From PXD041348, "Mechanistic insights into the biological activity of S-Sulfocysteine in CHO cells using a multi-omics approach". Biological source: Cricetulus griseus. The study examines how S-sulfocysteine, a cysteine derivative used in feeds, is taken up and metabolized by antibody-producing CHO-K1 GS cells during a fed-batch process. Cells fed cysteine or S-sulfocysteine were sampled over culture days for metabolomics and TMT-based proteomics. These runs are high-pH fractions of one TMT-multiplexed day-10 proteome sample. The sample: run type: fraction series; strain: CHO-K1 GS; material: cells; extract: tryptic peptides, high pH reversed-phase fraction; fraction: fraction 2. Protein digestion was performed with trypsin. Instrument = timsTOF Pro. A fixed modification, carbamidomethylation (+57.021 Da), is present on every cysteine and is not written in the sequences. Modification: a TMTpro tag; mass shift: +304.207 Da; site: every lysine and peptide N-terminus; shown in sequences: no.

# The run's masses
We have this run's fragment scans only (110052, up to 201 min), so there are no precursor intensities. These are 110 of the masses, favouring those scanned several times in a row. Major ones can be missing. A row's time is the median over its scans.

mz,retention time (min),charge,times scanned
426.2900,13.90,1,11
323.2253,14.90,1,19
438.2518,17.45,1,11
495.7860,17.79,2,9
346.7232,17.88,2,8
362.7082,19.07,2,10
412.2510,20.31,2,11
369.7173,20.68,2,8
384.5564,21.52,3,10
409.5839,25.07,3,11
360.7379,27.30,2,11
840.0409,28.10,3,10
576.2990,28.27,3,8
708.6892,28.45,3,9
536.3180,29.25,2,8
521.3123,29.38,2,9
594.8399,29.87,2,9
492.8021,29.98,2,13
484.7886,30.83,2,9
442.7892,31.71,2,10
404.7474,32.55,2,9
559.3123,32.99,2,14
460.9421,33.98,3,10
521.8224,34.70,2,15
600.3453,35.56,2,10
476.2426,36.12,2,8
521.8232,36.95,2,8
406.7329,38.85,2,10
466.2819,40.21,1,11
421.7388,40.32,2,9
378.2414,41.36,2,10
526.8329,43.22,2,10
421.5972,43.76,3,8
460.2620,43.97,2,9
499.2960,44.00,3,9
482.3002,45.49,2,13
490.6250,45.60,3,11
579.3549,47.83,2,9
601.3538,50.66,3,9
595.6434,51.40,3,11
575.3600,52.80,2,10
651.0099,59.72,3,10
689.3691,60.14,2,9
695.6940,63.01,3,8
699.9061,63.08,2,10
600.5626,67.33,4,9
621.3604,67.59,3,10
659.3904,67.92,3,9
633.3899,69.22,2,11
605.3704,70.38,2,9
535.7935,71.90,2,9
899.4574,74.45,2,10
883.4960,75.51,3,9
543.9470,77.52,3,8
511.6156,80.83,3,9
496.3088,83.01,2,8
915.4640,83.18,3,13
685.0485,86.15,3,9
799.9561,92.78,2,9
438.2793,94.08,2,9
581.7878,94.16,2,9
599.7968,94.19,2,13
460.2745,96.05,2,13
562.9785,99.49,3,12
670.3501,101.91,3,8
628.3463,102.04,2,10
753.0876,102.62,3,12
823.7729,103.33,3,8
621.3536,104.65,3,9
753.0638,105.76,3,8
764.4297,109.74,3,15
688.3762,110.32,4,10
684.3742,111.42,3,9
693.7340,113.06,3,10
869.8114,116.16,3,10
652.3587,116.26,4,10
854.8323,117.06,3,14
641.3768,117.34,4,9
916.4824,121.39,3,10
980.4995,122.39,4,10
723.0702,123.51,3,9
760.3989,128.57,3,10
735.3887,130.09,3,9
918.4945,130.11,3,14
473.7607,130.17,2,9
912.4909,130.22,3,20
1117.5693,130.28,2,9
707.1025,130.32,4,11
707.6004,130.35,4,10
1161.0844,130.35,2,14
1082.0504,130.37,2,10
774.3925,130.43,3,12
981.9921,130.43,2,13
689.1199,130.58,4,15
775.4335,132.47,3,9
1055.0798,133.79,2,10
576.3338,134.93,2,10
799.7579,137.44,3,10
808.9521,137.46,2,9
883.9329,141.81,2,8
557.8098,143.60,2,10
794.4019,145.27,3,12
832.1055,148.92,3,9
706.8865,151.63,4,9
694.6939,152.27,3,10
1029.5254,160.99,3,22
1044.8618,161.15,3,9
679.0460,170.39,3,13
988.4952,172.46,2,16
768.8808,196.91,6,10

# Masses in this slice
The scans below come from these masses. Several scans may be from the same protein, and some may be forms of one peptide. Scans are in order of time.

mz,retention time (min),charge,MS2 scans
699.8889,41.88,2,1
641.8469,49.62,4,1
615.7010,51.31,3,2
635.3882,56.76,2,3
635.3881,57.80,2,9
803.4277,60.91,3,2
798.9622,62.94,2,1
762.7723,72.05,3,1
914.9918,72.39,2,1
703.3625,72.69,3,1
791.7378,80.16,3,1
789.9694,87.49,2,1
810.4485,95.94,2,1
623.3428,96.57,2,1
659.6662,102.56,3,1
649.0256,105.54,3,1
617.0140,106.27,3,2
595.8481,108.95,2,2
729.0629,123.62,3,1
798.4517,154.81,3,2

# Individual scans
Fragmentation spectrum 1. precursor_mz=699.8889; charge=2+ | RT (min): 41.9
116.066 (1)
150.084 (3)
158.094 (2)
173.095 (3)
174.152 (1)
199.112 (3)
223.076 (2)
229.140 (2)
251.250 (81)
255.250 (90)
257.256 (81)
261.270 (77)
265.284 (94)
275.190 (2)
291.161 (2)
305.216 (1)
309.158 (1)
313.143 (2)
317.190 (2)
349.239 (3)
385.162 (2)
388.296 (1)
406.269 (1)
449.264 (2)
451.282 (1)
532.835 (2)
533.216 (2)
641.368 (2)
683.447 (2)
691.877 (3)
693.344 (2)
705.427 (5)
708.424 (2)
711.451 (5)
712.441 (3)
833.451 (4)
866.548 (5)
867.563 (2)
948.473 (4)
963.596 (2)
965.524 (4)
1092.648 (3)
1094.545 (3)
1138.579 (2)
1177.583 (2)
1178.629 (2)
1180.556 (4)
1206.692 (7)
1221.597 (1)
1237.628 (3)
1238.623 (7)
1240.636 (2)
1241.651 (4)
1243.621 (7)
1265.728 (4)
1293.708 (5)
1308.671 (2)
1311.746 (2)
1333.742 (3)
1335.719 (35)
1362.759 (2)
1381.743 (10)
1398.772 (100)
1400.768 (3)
Assigned peaks: 533.22 = y5; 965.52 = y6 +K; 866.55 = b2 +EK; 963.60 = b3 +P; 1092.65 = b4 +E; 1206.69 = b5 +N; 1293.71 = b6 +S; 948.47 = y6-NH3; 406.27 = a1; 1265.73 = a6
Potential peptides:
  EKPENSS	0.90
Source protein: TP53-regulated inhibitor of apoptosis 1 (Triap1, A0A061I7N4)

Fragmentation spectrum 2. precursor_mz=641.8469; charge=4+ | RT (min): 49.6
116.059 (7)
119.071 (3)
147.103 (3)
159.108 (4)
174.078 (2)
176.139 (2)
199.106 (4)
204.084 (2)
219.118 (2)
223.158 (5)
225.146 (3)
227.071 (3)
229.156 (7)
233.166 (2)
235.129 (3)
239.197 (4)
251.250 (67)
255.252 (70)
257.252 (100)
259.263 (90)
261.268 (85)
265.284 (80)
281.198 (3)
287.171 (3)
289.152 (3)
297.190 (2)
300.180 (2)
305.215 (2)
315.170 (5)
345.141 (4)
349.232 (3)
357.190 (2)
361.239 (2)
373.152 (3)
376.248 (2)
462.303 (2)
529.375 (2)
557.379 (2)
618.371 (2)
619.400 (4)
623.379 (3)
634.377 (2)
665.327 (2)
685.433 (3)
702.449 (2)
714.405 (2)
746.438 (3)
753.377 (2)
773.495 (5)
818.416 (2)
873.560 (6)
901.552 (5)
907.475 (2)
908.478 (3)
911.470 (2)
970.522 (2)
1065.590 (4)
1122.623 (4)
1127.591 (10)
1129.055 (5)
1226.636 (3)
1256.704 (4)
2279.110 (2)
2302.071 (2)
Assigned peaks: 361.24 = y4^2+; 1065.59 = y8; 702.45 = b3 +RLQ; 773.50 = b4 +A; 901.55 = b5 +Q; 557.38 = b2-NH3; 685.43 = b3-NH3; 873.56 = a5; 305.22 = intact tag
Potential peptides:
  RLQAQPEGAEDGTEGGGKR	0.90
Source protein: tRNA (cytosine(34)-C(5))-methyltransferase (Nsun2, A0A8C2LF44)

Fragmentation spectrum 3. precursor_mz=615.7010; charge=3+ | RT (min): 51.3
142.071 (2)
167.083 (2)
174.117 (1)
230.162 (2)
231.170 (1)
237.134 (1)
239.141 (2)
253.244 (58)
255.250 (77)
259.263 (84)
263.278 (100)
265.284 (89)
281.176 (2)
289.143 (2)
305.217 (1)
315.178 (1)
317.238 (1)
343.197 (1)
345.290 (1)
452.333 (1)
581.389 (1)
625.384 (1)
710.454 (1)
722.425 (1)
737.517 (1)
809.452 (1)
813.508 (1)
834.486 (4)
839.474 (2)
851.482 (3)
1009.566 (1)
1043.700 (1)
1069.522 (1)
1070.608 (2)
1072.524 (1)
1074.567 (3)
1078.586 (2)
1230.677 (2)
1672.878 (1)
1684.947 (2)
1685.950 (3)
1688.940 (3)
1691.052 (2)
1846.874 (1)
Assigned peaks: 722.43 = y4; 851.48 = y5 +E; 737.52 = b1 +K; 305.22 = intact tag
Potential peptides:
  KQEEEAAK	0.90
Source protein: GRB10-interacting GYF protein 2 isoform X1 (Gigyf2, G3I9L4)

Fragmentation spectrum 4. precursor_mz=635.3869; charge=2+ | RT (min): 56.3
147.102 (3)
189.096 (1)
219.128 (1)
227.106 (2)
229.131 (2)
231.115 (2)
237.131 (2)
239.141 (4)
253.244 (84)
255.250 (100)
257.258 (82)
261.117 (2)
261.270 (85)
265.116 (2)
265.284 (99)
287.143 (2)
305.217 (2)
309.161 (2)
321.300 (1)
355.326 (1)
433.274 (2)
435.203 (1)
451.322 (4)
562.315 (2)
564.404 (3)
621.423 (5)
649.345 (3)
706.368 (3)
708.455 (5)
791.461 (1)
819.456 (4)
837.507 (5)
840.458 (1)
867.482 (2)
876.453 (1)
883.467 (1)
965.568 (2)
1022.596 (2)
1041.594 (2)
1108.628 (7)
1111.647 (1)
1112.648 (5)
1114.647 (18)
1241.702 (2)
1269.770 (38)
Assigned peaks: 451.32 = y1 +K; 564.40 = y2 +I; 621.42 = y3 +G; 837.51 = y5 +TD; 433.27 = b2 +GA; 649.35 = b4 +TD; 706.37 = b5 +G; 819.46 = b6 +I; 791.46 = a6; 1269.77 = p; 305.22 = intact tag
Potential peptides:
  GATDGIK	0.90
Source protein: Uncharacterized protein (I79_007054, G3H9I1)

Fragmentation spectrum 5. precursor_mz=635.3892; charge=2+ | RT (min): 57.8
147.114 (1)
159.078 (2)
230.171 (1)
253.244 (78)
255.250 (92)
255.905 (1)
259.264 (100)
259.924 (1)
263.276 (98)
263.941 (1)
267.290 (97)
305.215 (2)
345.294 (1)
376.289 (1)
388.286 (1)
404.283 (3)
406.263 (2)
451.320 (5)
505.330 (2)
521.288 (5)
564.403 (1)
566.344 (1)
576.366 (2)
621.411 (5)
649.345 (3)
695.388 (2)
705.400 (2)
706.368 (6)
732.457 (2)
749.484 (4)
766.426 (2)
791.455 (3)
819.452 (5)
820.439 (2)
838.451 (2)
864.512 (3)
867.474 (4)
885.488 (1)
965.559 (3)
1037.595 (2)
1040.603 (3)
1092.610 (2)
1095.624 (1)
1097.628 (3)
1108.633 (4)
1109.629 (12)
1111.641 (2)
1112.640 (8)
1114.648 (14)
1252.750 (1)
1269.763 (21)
Assigned peaks: 451.32 = y1 +K; 564.40 = y2 +I; 649.35 = b4; 706.37 = b5 +G; 819.45 = b6 +I; 791.46 = a6; 1269.76 = p; 305.22 = intact tag
Potential peptides:
  ATGDGIK	0.35
  GATDGIK	0.25
  something unlisted	0.40
The fragments do not clearly separate these candidates.

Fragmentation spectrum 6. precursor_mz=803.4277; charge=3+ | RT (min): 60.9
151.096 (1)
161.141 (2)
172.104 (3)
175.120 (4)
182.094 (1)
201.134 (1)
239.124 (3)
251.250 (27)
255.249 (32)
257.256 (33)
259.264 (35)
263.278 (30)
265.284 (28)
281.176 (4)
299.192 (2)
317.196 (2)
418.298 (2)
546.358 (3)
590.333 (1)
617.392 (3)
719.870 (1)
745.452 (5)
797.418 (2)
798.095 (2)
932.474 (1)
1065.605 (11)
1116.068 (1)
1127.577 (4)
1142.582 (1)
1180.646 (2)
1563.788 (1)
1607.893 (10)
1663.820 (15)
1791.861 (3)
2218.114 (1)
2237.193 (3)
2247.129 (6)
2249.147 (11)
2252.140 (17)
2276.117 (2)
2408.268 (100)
Compared with scan 2, this peptide measures about 156.10 Da lighter. Recurring here: that scan's y8. Moved by the same mass: that scan's b3 to 546.36 (b2 here), b4 to 617.39 (b3 here), b5 to 745.45 (b4 here).
Assigned peaks: 175.12 = y1 +R; 1065.61 = y8; 1180.65 = y9 +D; 1663.82 = y14; 1791.86 = y15 +Q; 418.30 = b1 +L; 546.36 = b2 +Q; 617.39 = b3 +A; 745.45 = b4 +Q; 797.42 = p-H2O^3+; 2408.27 = p
Potential peptides:
  LQAQPEGAEDGTEGGGKR	0.90
Source protein: tRNA (cytosine(34)-C(5))-methyltransferase (Nsun2, A0A8C2LF44)

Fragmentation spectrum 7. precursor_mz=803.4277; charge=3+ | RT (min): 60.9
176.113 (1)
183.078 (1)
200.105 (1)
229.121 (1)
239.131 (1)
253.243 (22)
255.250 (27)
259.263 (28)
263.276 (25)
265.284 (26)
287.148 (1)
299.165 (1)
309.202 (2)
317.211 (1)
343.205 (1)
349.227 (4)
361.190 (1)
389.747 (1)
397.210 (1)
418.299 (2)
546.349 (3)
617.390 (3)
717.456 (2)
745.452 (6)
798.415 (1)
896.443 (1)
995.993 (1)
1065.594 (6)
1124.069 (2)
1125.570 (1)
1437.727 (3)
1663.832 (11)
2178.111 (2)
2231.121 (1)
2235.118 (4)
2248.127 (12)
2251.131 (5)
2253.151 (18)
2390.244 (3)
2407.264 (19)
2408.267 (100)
The same precursor as scan 6 and at about the same time. Recurring here: that scan's b1, b3, b4, y8 and y14.
Assigned peaks: 389.75 = y5^2+; 1065.59 = y8 +GTE; 1437.73 = y12; 1663.83 = y14 +PE; 896.44 = y15^2+ +Q; 995.99 = y17^2+ +QA; 418.30 = b1 +L; 617.39 = b3 +QA; 745.45 = b4 +Q; 717.46 = a4; 2408.27 = p
Potential peptides:
  LQAQPEGAEDGTEGGGKR	0.90
Source protein: tRNA (cytosine(34)-C(5))-methyltransferase (Nsun2, A0A8C2LF44)

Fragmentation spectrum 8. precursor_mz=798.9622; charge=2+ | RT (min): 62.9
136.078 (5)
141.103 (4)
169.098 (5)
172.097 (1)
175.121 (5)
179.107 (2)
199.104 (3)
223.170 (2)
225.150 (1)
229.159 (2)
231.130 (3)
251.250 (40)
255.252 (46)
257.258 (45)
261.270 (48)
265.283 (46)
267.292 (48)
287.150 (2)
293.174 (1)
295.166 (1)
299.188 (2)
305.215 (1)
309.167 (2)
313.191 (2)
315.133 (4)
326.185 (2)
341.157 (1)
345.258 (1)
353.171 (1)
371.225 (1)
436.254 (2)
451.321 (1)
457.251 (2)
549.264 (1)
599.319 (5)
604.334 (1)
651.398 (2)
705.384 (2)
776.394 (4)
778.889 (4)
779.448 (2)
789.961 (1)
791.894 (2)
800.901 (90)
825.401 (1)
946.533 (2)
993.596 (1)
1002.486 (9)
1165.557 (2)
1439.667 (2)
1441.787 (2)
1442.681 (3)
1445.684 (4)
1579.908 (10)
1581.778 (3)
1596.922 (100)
Assigned peaks: 451.32 = y1 +K; 651.40 = y3 +AE; 779.45 = y4 +Q; 993.60 = y6 +TL; 604.33 = b3 +NNA; 705.38 = b4 +T; 946.53 = b6 +LQ; 789.96 = p-H2O^2+; 1596.92 = p; 305.22 = intact tag
Potential peptides:
  NNATLQAEK	0.90
Source protein: Girdin isoform X1 (Ccdc88a, A0A9J7F057)

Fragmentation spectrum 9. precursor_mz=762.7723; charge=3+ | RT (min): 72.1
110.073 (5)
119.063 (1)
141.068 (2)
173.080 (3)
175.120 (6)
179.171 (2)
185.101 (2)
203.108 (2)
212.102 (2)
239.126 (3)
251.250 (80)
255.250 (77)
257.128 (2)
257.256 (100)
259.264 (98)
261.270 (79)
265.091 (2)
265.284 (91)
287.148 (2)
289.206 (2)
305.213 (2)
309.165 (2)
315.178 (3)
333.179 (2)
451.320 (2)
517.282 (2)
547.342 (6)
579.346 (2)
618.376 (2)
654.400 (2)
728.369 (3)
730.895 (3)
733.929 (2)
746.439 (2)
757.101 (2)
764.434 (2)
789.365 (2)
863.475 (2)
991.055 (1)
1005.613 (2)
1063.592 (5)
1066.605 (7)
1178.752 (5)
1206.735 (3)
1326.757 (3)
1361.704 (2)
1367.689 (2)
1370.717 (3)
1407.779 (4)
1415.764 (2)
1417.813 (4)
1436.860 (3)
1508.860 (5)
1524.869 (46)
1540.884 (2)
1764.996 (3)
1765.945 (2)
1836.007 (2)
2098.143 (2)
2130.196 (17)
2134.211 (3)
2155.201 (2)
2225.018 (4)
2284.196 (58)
Assigned peaks: 451.32 = y1 +K; 1540.88 = y8; 547.34 = b2 +EL; 618.38 = b3 +A; 746.44 = b4 +Q; 1178.75 = b5 +K; 1836.01 = b11; 757.10 = p-NH3^3+; 305.21 = intact tag
Potential peptides:
  ELAQKQEEEAAK	0.90
Source protein: a variant or close relative of GRB10-interacting GYF protein 2 isoform X1 (Gigyf2, G3I9L4)

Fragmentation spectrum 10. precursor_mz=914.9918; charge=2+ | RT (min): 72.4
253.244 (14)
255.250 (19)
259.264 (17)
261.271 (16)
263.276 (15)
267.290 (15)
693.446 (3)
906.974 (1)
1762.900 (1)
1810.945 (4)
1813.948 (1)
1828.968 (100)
Assigned peaks: 693.45 = y3 +LEK; 1828.97 = p
Potential peptides:
  TQQMNNDLEK	0.60
  something unlisted	0.40
Source protein: Girdin isoform X1 (Ccdc88a, A0A9J7F057), if the peptide is right

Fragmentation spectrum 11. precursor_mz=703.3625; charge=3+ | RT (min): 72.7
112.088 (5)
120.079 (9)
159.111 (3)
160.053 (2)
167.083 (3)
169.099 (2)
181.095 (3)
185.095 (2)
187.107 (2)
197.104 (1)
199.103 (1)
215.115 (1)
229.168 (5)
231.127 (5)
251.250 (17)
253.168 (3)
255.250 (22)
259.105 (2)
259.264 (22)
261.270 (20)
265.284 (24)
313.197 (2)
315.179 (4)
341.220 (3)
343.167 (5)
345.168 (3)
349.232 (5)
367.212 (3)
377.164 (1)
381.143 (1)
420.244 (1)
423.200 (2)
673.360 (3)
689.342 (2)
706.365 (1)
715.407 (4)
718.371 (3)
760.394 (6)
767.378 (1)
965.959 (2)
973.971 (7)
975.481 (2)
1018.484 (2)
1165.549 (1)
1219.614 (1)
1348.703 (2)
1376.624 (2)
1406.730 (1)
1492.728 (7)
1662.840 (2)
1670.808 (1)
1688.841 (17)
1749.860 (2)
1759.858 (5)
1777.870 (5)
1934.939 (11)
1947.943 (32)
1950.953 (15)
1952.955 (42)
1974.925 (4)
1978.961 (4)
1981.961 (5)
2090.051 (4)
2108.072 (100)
Assigned peaks: 673.36 = y7; 760.39 = y8 +S; 1018.48 = y10 +EE; 1165.55 = y11 +F; 1376.62 = y13 +PN; 1688.84 = y16 +VGR; 420.24 = b1 +D; 1348.70 = b9; 718.37 = b10^2+ +S; 1492.73 = b11 +G; 1777.87 = b14 +PTS; 215.12 = y2-NH3; 313.20 = y3-H2O; 1670.81 = y16-H2O; 715.41 = b4-NH3; 1759.86 = b14-H2O; 2108.07 = p; 112.09 = imm. R-NH3; 120.08 = imm. F
Potential peptides:
  DVGRPNFEESGPTSVGR	0.90
Source protein: GRB10-interacting GYF protein 2 isoform X1 (Gigyf2, G3I9L4)

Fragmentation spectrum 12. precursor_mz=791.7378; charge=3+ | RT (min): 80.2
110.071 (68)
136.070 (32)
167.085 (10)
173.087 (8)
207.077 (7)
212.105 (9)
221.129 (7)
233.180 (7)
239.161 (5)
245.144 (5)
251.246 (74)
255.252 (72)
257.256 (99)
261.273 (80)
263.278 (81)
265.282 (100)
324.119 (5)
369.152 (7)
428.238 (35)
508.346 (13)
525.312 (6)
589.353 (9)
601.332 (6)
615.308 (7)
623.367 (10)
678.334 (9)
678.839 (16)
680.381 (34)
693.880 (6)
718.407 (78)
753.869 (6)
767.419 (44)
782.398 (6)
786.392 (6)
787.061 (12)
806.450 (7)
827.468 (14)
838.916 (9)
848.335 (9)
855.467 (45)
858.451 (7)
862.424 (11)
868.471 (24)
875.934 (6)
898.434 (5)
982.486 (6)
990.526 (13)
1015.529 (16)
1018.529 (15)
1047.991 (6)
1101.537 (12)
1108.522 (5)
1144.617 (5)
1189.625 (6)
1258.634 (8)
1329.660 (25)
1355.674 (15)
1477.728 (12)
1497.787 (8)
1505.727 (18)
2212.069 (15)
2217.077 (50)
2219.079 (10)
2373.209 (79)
Assigned peaks: 508.35 = y2 +GK; 623.37 = y3 +D; 680.38 = y4 +G; 767.42 = y5 +S; 868.47 = y6 +T; 1015.53 = y7 +F; 1258.63 = y9 +NE; 1355.67 = y10 +P; 678.33 = y10^2+; 589.35 = b3 +VGQ; 718.41 = b4 +E; 855.47 = b5 +H; 428.24 = b5^2+; 1018.53 = b6 +Y; 615.31 = b8^2+ +PN; 1505.73 = b10 +EF; 875.93 = b13^2+ +TSG; 827.47 = a5; 990.53 = a6; 1477.73 = a10; 110.07 = imm. H
Potential peptides:
  VGQEHYPNEFTSGDGK	0.99
Source protein: Beta-ureidopropionase (Upb1, G3HY21)

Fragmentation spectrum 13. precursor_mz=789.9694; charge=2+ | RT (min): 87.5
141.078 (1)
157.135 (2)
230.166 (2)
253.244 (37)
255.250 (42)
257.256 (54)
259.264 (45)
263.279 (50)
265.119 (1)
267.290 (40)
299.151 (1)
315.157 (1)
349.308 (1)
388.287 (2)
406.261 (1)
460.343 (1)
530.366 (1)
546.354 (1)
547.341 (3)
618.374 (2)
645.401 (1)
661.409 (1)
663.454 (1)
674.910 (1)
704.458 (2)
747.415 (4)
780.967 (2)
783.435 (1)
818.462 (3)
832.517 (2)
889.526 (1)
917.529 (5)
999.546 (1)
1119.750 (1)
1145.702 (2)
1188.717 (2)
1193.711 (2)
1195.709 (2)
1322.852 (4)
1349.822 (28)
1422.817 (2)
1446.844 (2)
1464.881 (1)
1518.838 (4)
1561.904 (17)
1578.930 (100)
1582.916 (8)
Assigned peaks: 832.52 = y5; 1145.70 = y8 +LAE; 547.34 = b2 +EL; 618.37 = b3 +A; 747.42 = b4 +E; 818.46 = b5 +A; 917.53 = b6 +V; 1349.82 = b7 +K; 645.40 = y3-NH3; 406.26 = a1; 889.53 = a6; 780.97 = p-H2O^2+; 1578.93 = p
Potential peptides:
  ELAEAVKPN	0.85
  something unlisted	0.15
Source protein: Beta-ureidopropionase (Upb1, G3HY21)

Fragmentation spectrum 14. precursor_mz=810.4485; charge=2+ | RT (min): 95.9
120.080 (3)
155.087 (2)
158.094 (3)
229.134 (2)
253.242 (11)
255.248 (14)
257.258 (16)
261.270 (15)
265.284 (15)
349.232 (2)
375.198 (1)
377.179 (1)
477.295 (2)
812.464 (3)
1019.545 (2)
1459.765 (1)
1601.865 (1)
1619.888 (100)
Assigned peaks: 375.20 = y3 +EAR; 158.09 = y1-NH3; 229.13 = y2-NH3; 1619.89 = p
Potential peptides:
  SLLEIQQEEAR	0.60
  something unlisted	0.40
Source protein: GRB10-interacting GYF protein 2 isoform X1 (Gigyf2, G3I9L4), if the peptide is right

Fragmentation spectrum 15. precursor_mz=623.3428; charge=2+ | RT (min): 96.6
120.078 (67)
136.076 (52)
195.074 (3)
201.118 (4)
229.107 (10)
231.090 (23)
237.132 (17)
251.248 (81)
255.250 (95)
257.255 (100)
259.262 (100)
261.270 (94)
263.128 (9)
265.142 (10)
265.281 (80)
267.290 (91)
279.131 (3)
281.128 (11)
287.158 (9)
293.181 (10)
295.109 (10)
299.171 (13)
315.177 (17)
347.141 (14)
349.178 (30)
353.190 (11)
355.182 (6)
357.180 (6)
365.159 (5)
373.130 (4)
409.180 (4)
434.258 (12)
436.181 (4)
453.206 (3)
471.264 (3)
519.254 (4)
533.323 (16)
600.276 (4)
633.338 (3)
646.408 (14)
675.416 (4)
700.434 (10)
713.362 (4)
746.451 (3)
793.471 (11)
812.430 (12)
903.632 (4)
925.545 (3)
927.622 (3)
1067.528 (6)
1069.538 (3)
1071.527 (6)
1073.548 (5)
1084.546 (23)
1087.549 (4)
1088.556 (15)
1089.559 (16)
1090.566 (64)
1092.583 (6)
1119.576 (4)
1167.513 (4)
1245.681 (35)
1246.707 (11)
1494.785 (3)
Assigned peaks: 453.21 = y3 +YDR; 600.28 = y4 +F; 713.36 = y5 +L; 357.18 = y5^2+; 812.43 = y6 +V; 434.26 = b1 +E; 533.32 = b2 +V; 646.41 = b3 +L; 793.47 = b4 +F; 436.18 = y3-NH3; 1245.68 = p; 120.08 = imm. F; 136.08 = imm. Y
Potential peptides:
  EVLFYDR	0.90
Source protein: tRNA (cytosine(34)-C(5))-methyltransferase (Nsun2, A0A8C2LF44)

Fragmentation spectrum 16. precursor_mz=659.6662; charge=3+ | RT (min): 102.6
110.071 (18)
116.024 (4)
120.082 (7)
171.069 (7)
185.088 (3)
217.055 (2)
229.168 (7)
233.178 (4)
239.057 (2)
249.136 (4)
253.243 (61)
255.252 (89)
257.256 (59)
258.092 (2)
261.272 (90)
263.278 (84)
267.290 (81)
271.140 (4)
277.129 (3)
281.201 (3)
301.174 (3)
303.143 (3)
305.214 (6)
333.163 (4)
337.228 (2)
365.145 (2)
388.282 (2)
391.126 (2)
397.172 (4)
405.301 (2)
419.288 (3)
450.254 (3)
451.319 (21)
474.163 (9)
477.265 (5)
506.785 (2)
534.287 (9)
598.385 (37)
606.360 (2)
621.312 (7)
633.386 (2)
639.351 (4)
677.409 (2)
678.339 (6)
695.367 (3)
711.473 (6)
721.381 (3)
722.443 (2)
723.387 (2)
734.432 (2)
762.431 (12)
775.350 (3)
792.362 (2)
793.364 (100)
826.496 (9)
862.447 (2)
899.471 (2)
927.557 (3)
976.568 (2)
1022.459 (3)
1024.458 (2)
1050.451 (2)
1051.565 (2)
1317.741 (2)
Assigned peaks: 451.32 = y1 +K; 598.39 = y2 +F; 711.47 = y3 +L; 826.50 = y4 +D; 927.56 = y5 +T; 477.27 = b2 +GD; 534.29 = b3 +G; 621.31 = b4 +S; 678.34 = b5 +G; 793.36 = b6 +D; 1050.45 = b8 +PC; 775.35 = b6-H2O; 1022.46 = a8; 474.16 = int. DPCT; 120.08 = imm. F; 305.21 = intact tag
Potential peptides:
  GDGSGDPCTDLFK	0.99
Source protein: TP53-regulated inhibitor of apoptosis 1 (Triap1, A0A061I7N4)

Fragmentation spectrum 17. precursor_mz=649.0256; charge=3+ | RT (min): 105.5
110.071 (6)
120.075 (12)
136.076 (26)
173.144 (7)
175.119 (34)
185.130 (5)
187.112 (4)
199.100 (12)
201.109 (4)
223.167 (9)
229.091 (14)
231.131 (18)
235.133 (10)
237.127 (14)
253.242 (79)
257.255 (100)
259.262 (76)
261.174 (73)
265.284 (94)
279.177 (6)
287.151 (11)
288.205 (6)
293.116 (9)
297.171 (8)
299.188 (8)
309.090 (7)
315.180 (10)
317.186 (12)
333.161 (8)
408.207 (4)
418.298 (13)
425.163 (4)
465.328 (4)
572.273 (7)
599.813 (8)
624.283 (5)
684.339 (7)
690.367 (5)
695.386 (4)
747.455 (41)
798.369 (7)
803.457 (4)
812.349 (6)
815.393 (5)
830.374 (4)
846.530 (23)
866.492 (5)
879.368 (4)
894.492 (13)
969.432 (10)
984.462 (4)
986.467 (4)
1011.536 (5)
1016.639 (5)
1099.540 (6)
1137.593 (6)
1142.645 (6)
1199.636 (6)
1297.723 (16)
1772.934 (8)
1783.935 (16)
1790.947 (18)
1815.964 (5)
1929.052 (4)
Assigned peaks: 175.12 = y1 +R; 815.39 = y6; 408.21 = y6^2+; 986.47 = y8 +GN; 1099.54 = y9 +I; 599.81 = y10^2+ +V; 418.30 = b1 +I; 747.46 = b4 +ITD; 846.53 = b5 +V; 1016.64 = b7 +IG; 572.27 = y4-NH3; 798.37 = y6-NH3; 969.43 = y8-NH3
Potential peptides:
  IITDVIGNPEEERR	0.99
Source protein: SWI/SNF related, matrix associated, actin dependent regulator of chromatin, subfamily d, member 2 (Smarcd2, A0A8C2MRP1)

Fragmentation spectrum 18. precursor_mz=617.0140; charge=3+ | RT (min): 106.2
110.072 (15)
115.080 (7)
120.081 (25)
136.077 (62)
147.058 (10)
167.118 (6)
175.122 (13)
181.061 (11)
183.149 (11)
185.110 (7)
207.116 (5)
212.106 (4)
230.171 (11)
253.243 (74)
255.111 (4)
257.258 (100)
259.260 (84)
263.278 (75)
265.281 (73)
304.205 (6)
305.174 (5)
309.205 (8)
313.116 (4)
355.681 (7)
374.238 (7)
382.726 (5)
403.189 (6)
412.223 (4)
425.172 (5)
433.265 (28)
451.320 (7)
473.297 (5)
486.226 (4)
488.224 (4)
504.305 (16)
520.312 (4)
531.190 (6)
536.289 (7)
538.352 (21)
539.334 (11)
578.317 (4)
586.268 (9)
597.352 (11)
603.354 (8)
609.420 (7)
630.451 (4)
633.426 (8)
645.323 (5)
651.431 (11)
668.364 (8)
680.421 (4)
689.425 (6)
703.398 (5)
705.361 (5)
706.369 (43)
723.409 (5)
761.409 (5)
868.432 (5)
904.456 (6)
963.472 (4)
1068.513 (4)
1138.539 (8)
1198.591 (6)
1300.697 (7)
Assigned peaks: 451.32 = y1 +K; 538.35 = y2 +S; 651.43 = y3 +I; 504.31 = b2 +QA; 706.37 = b4 +SD; 1198.59 = b8; 633.43 = y3-H2O; 136.08 = imm. Y
Potential peptides:
  QASDYESLISK	0.99
Source protein: Girdin isoform X1 (Ccdc88a, A0A9J7F057)

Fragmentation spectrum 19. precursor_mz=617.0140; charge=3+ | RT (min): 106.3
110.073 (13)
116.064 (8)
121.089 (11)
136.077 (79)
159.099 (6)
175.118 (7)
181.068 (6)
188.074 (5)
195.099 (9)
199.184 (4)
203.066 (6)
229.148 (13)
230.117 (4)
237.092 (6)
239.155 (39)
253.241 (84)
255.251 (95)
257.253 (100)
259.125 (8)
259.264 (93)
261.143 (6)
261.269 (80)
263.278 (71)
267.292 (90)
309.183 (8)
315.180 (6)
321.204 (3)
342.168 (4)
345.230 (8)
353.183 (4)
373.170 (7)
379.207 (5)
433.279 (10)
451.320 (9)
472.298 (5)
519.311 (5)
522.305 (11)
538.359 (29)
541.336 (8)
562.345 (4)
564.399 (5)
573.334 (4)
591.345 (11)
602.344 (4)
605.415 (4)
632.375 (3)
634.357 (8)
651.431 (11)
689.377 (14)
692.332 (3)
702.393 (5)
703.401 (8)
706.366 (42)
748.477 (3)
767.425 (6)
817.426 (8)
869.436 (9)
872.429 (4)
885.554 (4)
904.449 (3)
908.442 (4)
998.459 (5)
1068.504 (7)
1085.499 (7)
The same precursor as scan 18 and at about the same time. The peaks in common include that scan's b4, y1, y2 and y3.
Assigned peaks: 451.32 = y1 +K; 538.36 = y2 +S; 651.43 = y3 +I; 433.28 = b1 +Q; 591.35 = b3 +AS; 706.37 = b4 +D; 869.44 = b5 +Y; 998.46 = b6 +E; 1085.50 = b7 +S; 573.33 = b3-H2O; 136.08 = imm. Y
Potential peptides:
  QASDYESLISK	0.99
Source protein: Girdin isoform X1 (Ccdc88a, A0A9J7F057)

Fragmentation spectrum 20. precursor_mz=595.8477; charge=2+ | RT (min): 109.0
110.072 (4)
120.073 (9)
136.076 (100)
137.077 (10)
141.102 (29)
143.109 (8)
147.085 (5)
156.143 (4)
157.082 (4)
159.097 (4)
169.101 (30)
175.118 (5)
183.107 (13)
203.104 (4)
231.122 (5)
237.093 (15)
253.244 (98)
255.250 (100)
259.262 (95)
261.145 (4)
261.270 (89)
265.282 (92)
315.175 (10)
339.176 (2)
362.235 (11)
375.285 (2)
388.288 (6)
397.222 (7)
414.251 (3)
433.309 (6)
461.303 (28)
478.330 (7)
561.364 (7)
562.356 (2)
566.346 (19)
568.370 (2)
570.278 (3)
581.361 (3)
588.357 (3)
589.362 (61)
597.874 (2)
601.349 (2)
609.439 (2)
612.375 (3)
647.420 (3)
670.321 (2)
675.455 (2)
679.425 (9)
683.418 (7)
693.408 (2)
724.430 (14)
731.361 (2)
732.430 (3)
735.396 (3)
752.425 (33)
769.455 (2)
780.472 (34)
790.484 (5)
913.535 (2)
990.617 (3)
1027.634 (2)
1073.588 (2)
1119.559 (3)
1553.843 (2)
Assigned peaks: nothing assigned
Potential peptides: unknown

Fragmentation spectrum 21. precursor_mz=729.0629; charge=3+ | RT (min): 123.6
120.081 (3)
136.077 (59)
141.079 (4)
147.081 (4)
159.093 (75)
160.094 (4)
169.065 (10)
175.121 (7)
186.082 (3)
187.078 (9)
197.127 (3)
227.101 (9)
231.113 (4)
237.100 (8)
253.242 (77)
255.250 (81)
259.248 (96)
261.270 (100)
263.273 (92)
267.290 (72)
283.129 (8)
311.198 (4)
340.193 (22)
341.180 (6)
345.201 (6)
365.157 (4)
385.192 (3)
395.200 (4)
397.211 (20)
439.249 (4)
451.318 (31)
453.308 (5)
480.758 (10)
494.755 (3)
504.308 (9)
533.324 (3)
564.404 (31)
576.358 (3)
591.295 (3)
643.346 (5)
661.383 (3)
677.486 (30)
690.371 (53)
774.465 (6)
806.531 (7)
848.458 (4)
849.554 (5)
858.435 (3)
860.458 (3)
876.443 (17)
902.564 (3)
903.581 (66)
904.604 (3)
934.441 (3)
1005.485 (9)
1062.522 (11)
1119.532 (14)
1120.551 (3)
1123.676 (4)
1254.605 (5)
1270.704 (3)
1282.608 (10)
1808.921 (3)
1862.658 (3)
Assigned peaks: 451.32 = y1 +K; 564.40 = y2 +I; 677.49 = y3 +I; 806.53 = y4 +E; 903.58 = y5 +P; 1123.68 = y7 +GY; 504.31 = b2 +AQ; 690.37 = b4 +AD; 876.44 = b5 +W; 1005.49 = b6 +E; 1062.52 = b7 +G; 1119.53 = b8 +G; 1282.61 = b9 +Y; 858.44 = b5-H2O; 848.46 = a5; 1254.61 = a9; 136.08 = imm. Y; 159.09 = imm. W
Potential peptides:
  AQADWEGGYPEIIK	0.99
Source protein: tRNA (cytosine(34)-C(5))-methyltransferase (Nsun2, A0A8C2LF44)

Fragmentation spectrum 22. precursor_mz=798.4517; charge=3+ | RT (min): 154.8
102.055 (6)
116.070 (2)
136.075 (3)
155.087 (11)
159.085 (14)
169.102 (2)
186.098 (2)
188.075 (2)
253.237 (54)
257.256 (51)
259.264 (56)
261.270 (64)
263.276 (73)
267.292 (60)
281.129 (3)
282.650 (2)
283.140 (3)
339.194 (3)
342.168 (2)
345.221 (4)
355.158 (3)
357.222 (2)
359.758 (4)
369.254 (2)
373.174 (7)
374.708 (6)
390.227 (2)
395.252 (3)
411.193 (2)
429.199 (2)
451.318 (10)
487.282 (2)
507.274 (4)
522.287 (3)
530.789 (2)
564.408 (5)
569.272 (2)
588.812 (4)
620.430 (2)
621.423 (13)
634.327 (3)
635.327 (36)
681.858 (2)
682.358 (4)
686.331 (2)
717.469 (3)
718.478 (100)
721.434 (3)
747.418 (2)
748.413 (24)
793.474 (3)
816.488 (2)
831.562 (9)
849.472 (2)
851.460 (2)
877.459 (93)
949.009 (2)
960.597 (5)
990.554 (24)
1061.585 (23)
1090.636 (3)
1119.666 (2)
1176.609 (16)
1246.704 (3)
Assigned peaks: 451.32 = y1 +K; 564.41 = y2 +L; 621.42 = y3 +G; 718.48 = y4 +P; 831.56 = y5 +L; 960.60 = y6 +E; 507.27 = b2 +SD; 635.33 = b4 +GA; 748.41 = b5 +L; 877.46 = b6 +E; 990.55 = b7 +L; 1061.59 = b8 +A; 1176.61 = b9 +D; 373.17 = int. ADVS; 429.20 = int. ELAD; 102.06 = imm. E
Potential peptides:
  SDGALELADVSAELPGLK	0.99
Source protein: tRNA (cytosine(34)-C(5))-methyltransferase (Nsun2, A0A8C2LF44)

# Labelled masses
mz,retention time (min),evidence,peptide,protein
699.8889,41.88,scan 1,EKPENSS,Triap1
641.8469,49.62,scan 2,RLQAQPEGAEDGTEGGGKR,Nsun2
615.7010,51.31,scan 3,KQEEEAAK,Gigyf2
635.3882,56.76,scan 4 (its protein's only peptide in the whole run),GATDGIK,Uncharacterized protein (G3H9I1) (rests on one peptide)
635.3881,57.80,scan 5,ATGDGIK (only a guess),-
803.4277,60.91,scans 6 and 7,LQAQPEGAEDGTEGGGKR,Nsun2
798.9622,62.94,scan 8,NNATLQAEK,Ccdc88a
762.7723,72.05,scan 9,ELAQKQEEEAAK,a variant or close relative of Gigyf2
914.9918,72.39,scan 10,TQQMNNDLEK (uncertain),"Ccdc88a, if the peptide is right"
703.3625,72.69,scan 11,DVGRPNFEESGPTSVGR,Gigyf2
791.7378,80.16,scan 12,VGQEHYPNEFTSGDGK,Upb1
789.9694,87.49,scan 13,ELAEAVKPN,Upb1
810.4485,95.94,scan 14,SLLEIQQEEAR (uncertain),"Gigyf2, if the peptide is right"
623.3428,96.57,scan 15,EVLFYDR,Nsun2
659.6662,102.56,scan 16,GDGSGDPCTDLFK,Triap1
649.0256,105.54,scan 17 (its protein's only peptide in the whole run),IITDVIGNPEEERR,Smarcd2 (rests on one peptide)
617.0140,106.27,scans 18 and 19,QASDYESLISK,Ccdc88a
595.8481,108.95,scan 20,unlabelled,-
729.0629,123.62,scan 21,AQADWEGGYPEIIK,Nsun2
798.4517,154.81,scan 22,SDGALELADVSAELPGLK,Nsun2

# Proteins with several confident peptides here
- Scans 1 and 16: 2 peptides of TP53-regulated inhibitor of apoptosis 1 (Triap1, A0A061I7N4). These scans cover residues 30-42 and 70-76 of its 76 residues.
- Scans 2, 6, 7, 15, 21 and 22: 5 peptides of tRNA (cytosine(34)-C(5))-methyltransferase (Nsun2, A0A8C2LF44). These scans cover residues 9-41, 256-262 and 337-354 of its 754 residues.
- Scans 3, 9 and 11: 3 peptides of GRB10-interacting GYF protein 2 isoform X1 (Gigyf2, G3I9L4) or of its close relatives. Scan 14 may belong here too.
- Scans 8, 18 and 19: 2 peptides of Girdin isoform X1 (Ccdc88a, A0A9J7F057). These scans cover residues 1054-1062 and 1170-1180 of its 2025 residues. Scan 10 may belong here too.
- Scans 12 and 13: 2 peptides of Beta-ureidopropionase (Upb1, G3HY21). These scans cover residues 289-304 and 368-376 of its 393 residues.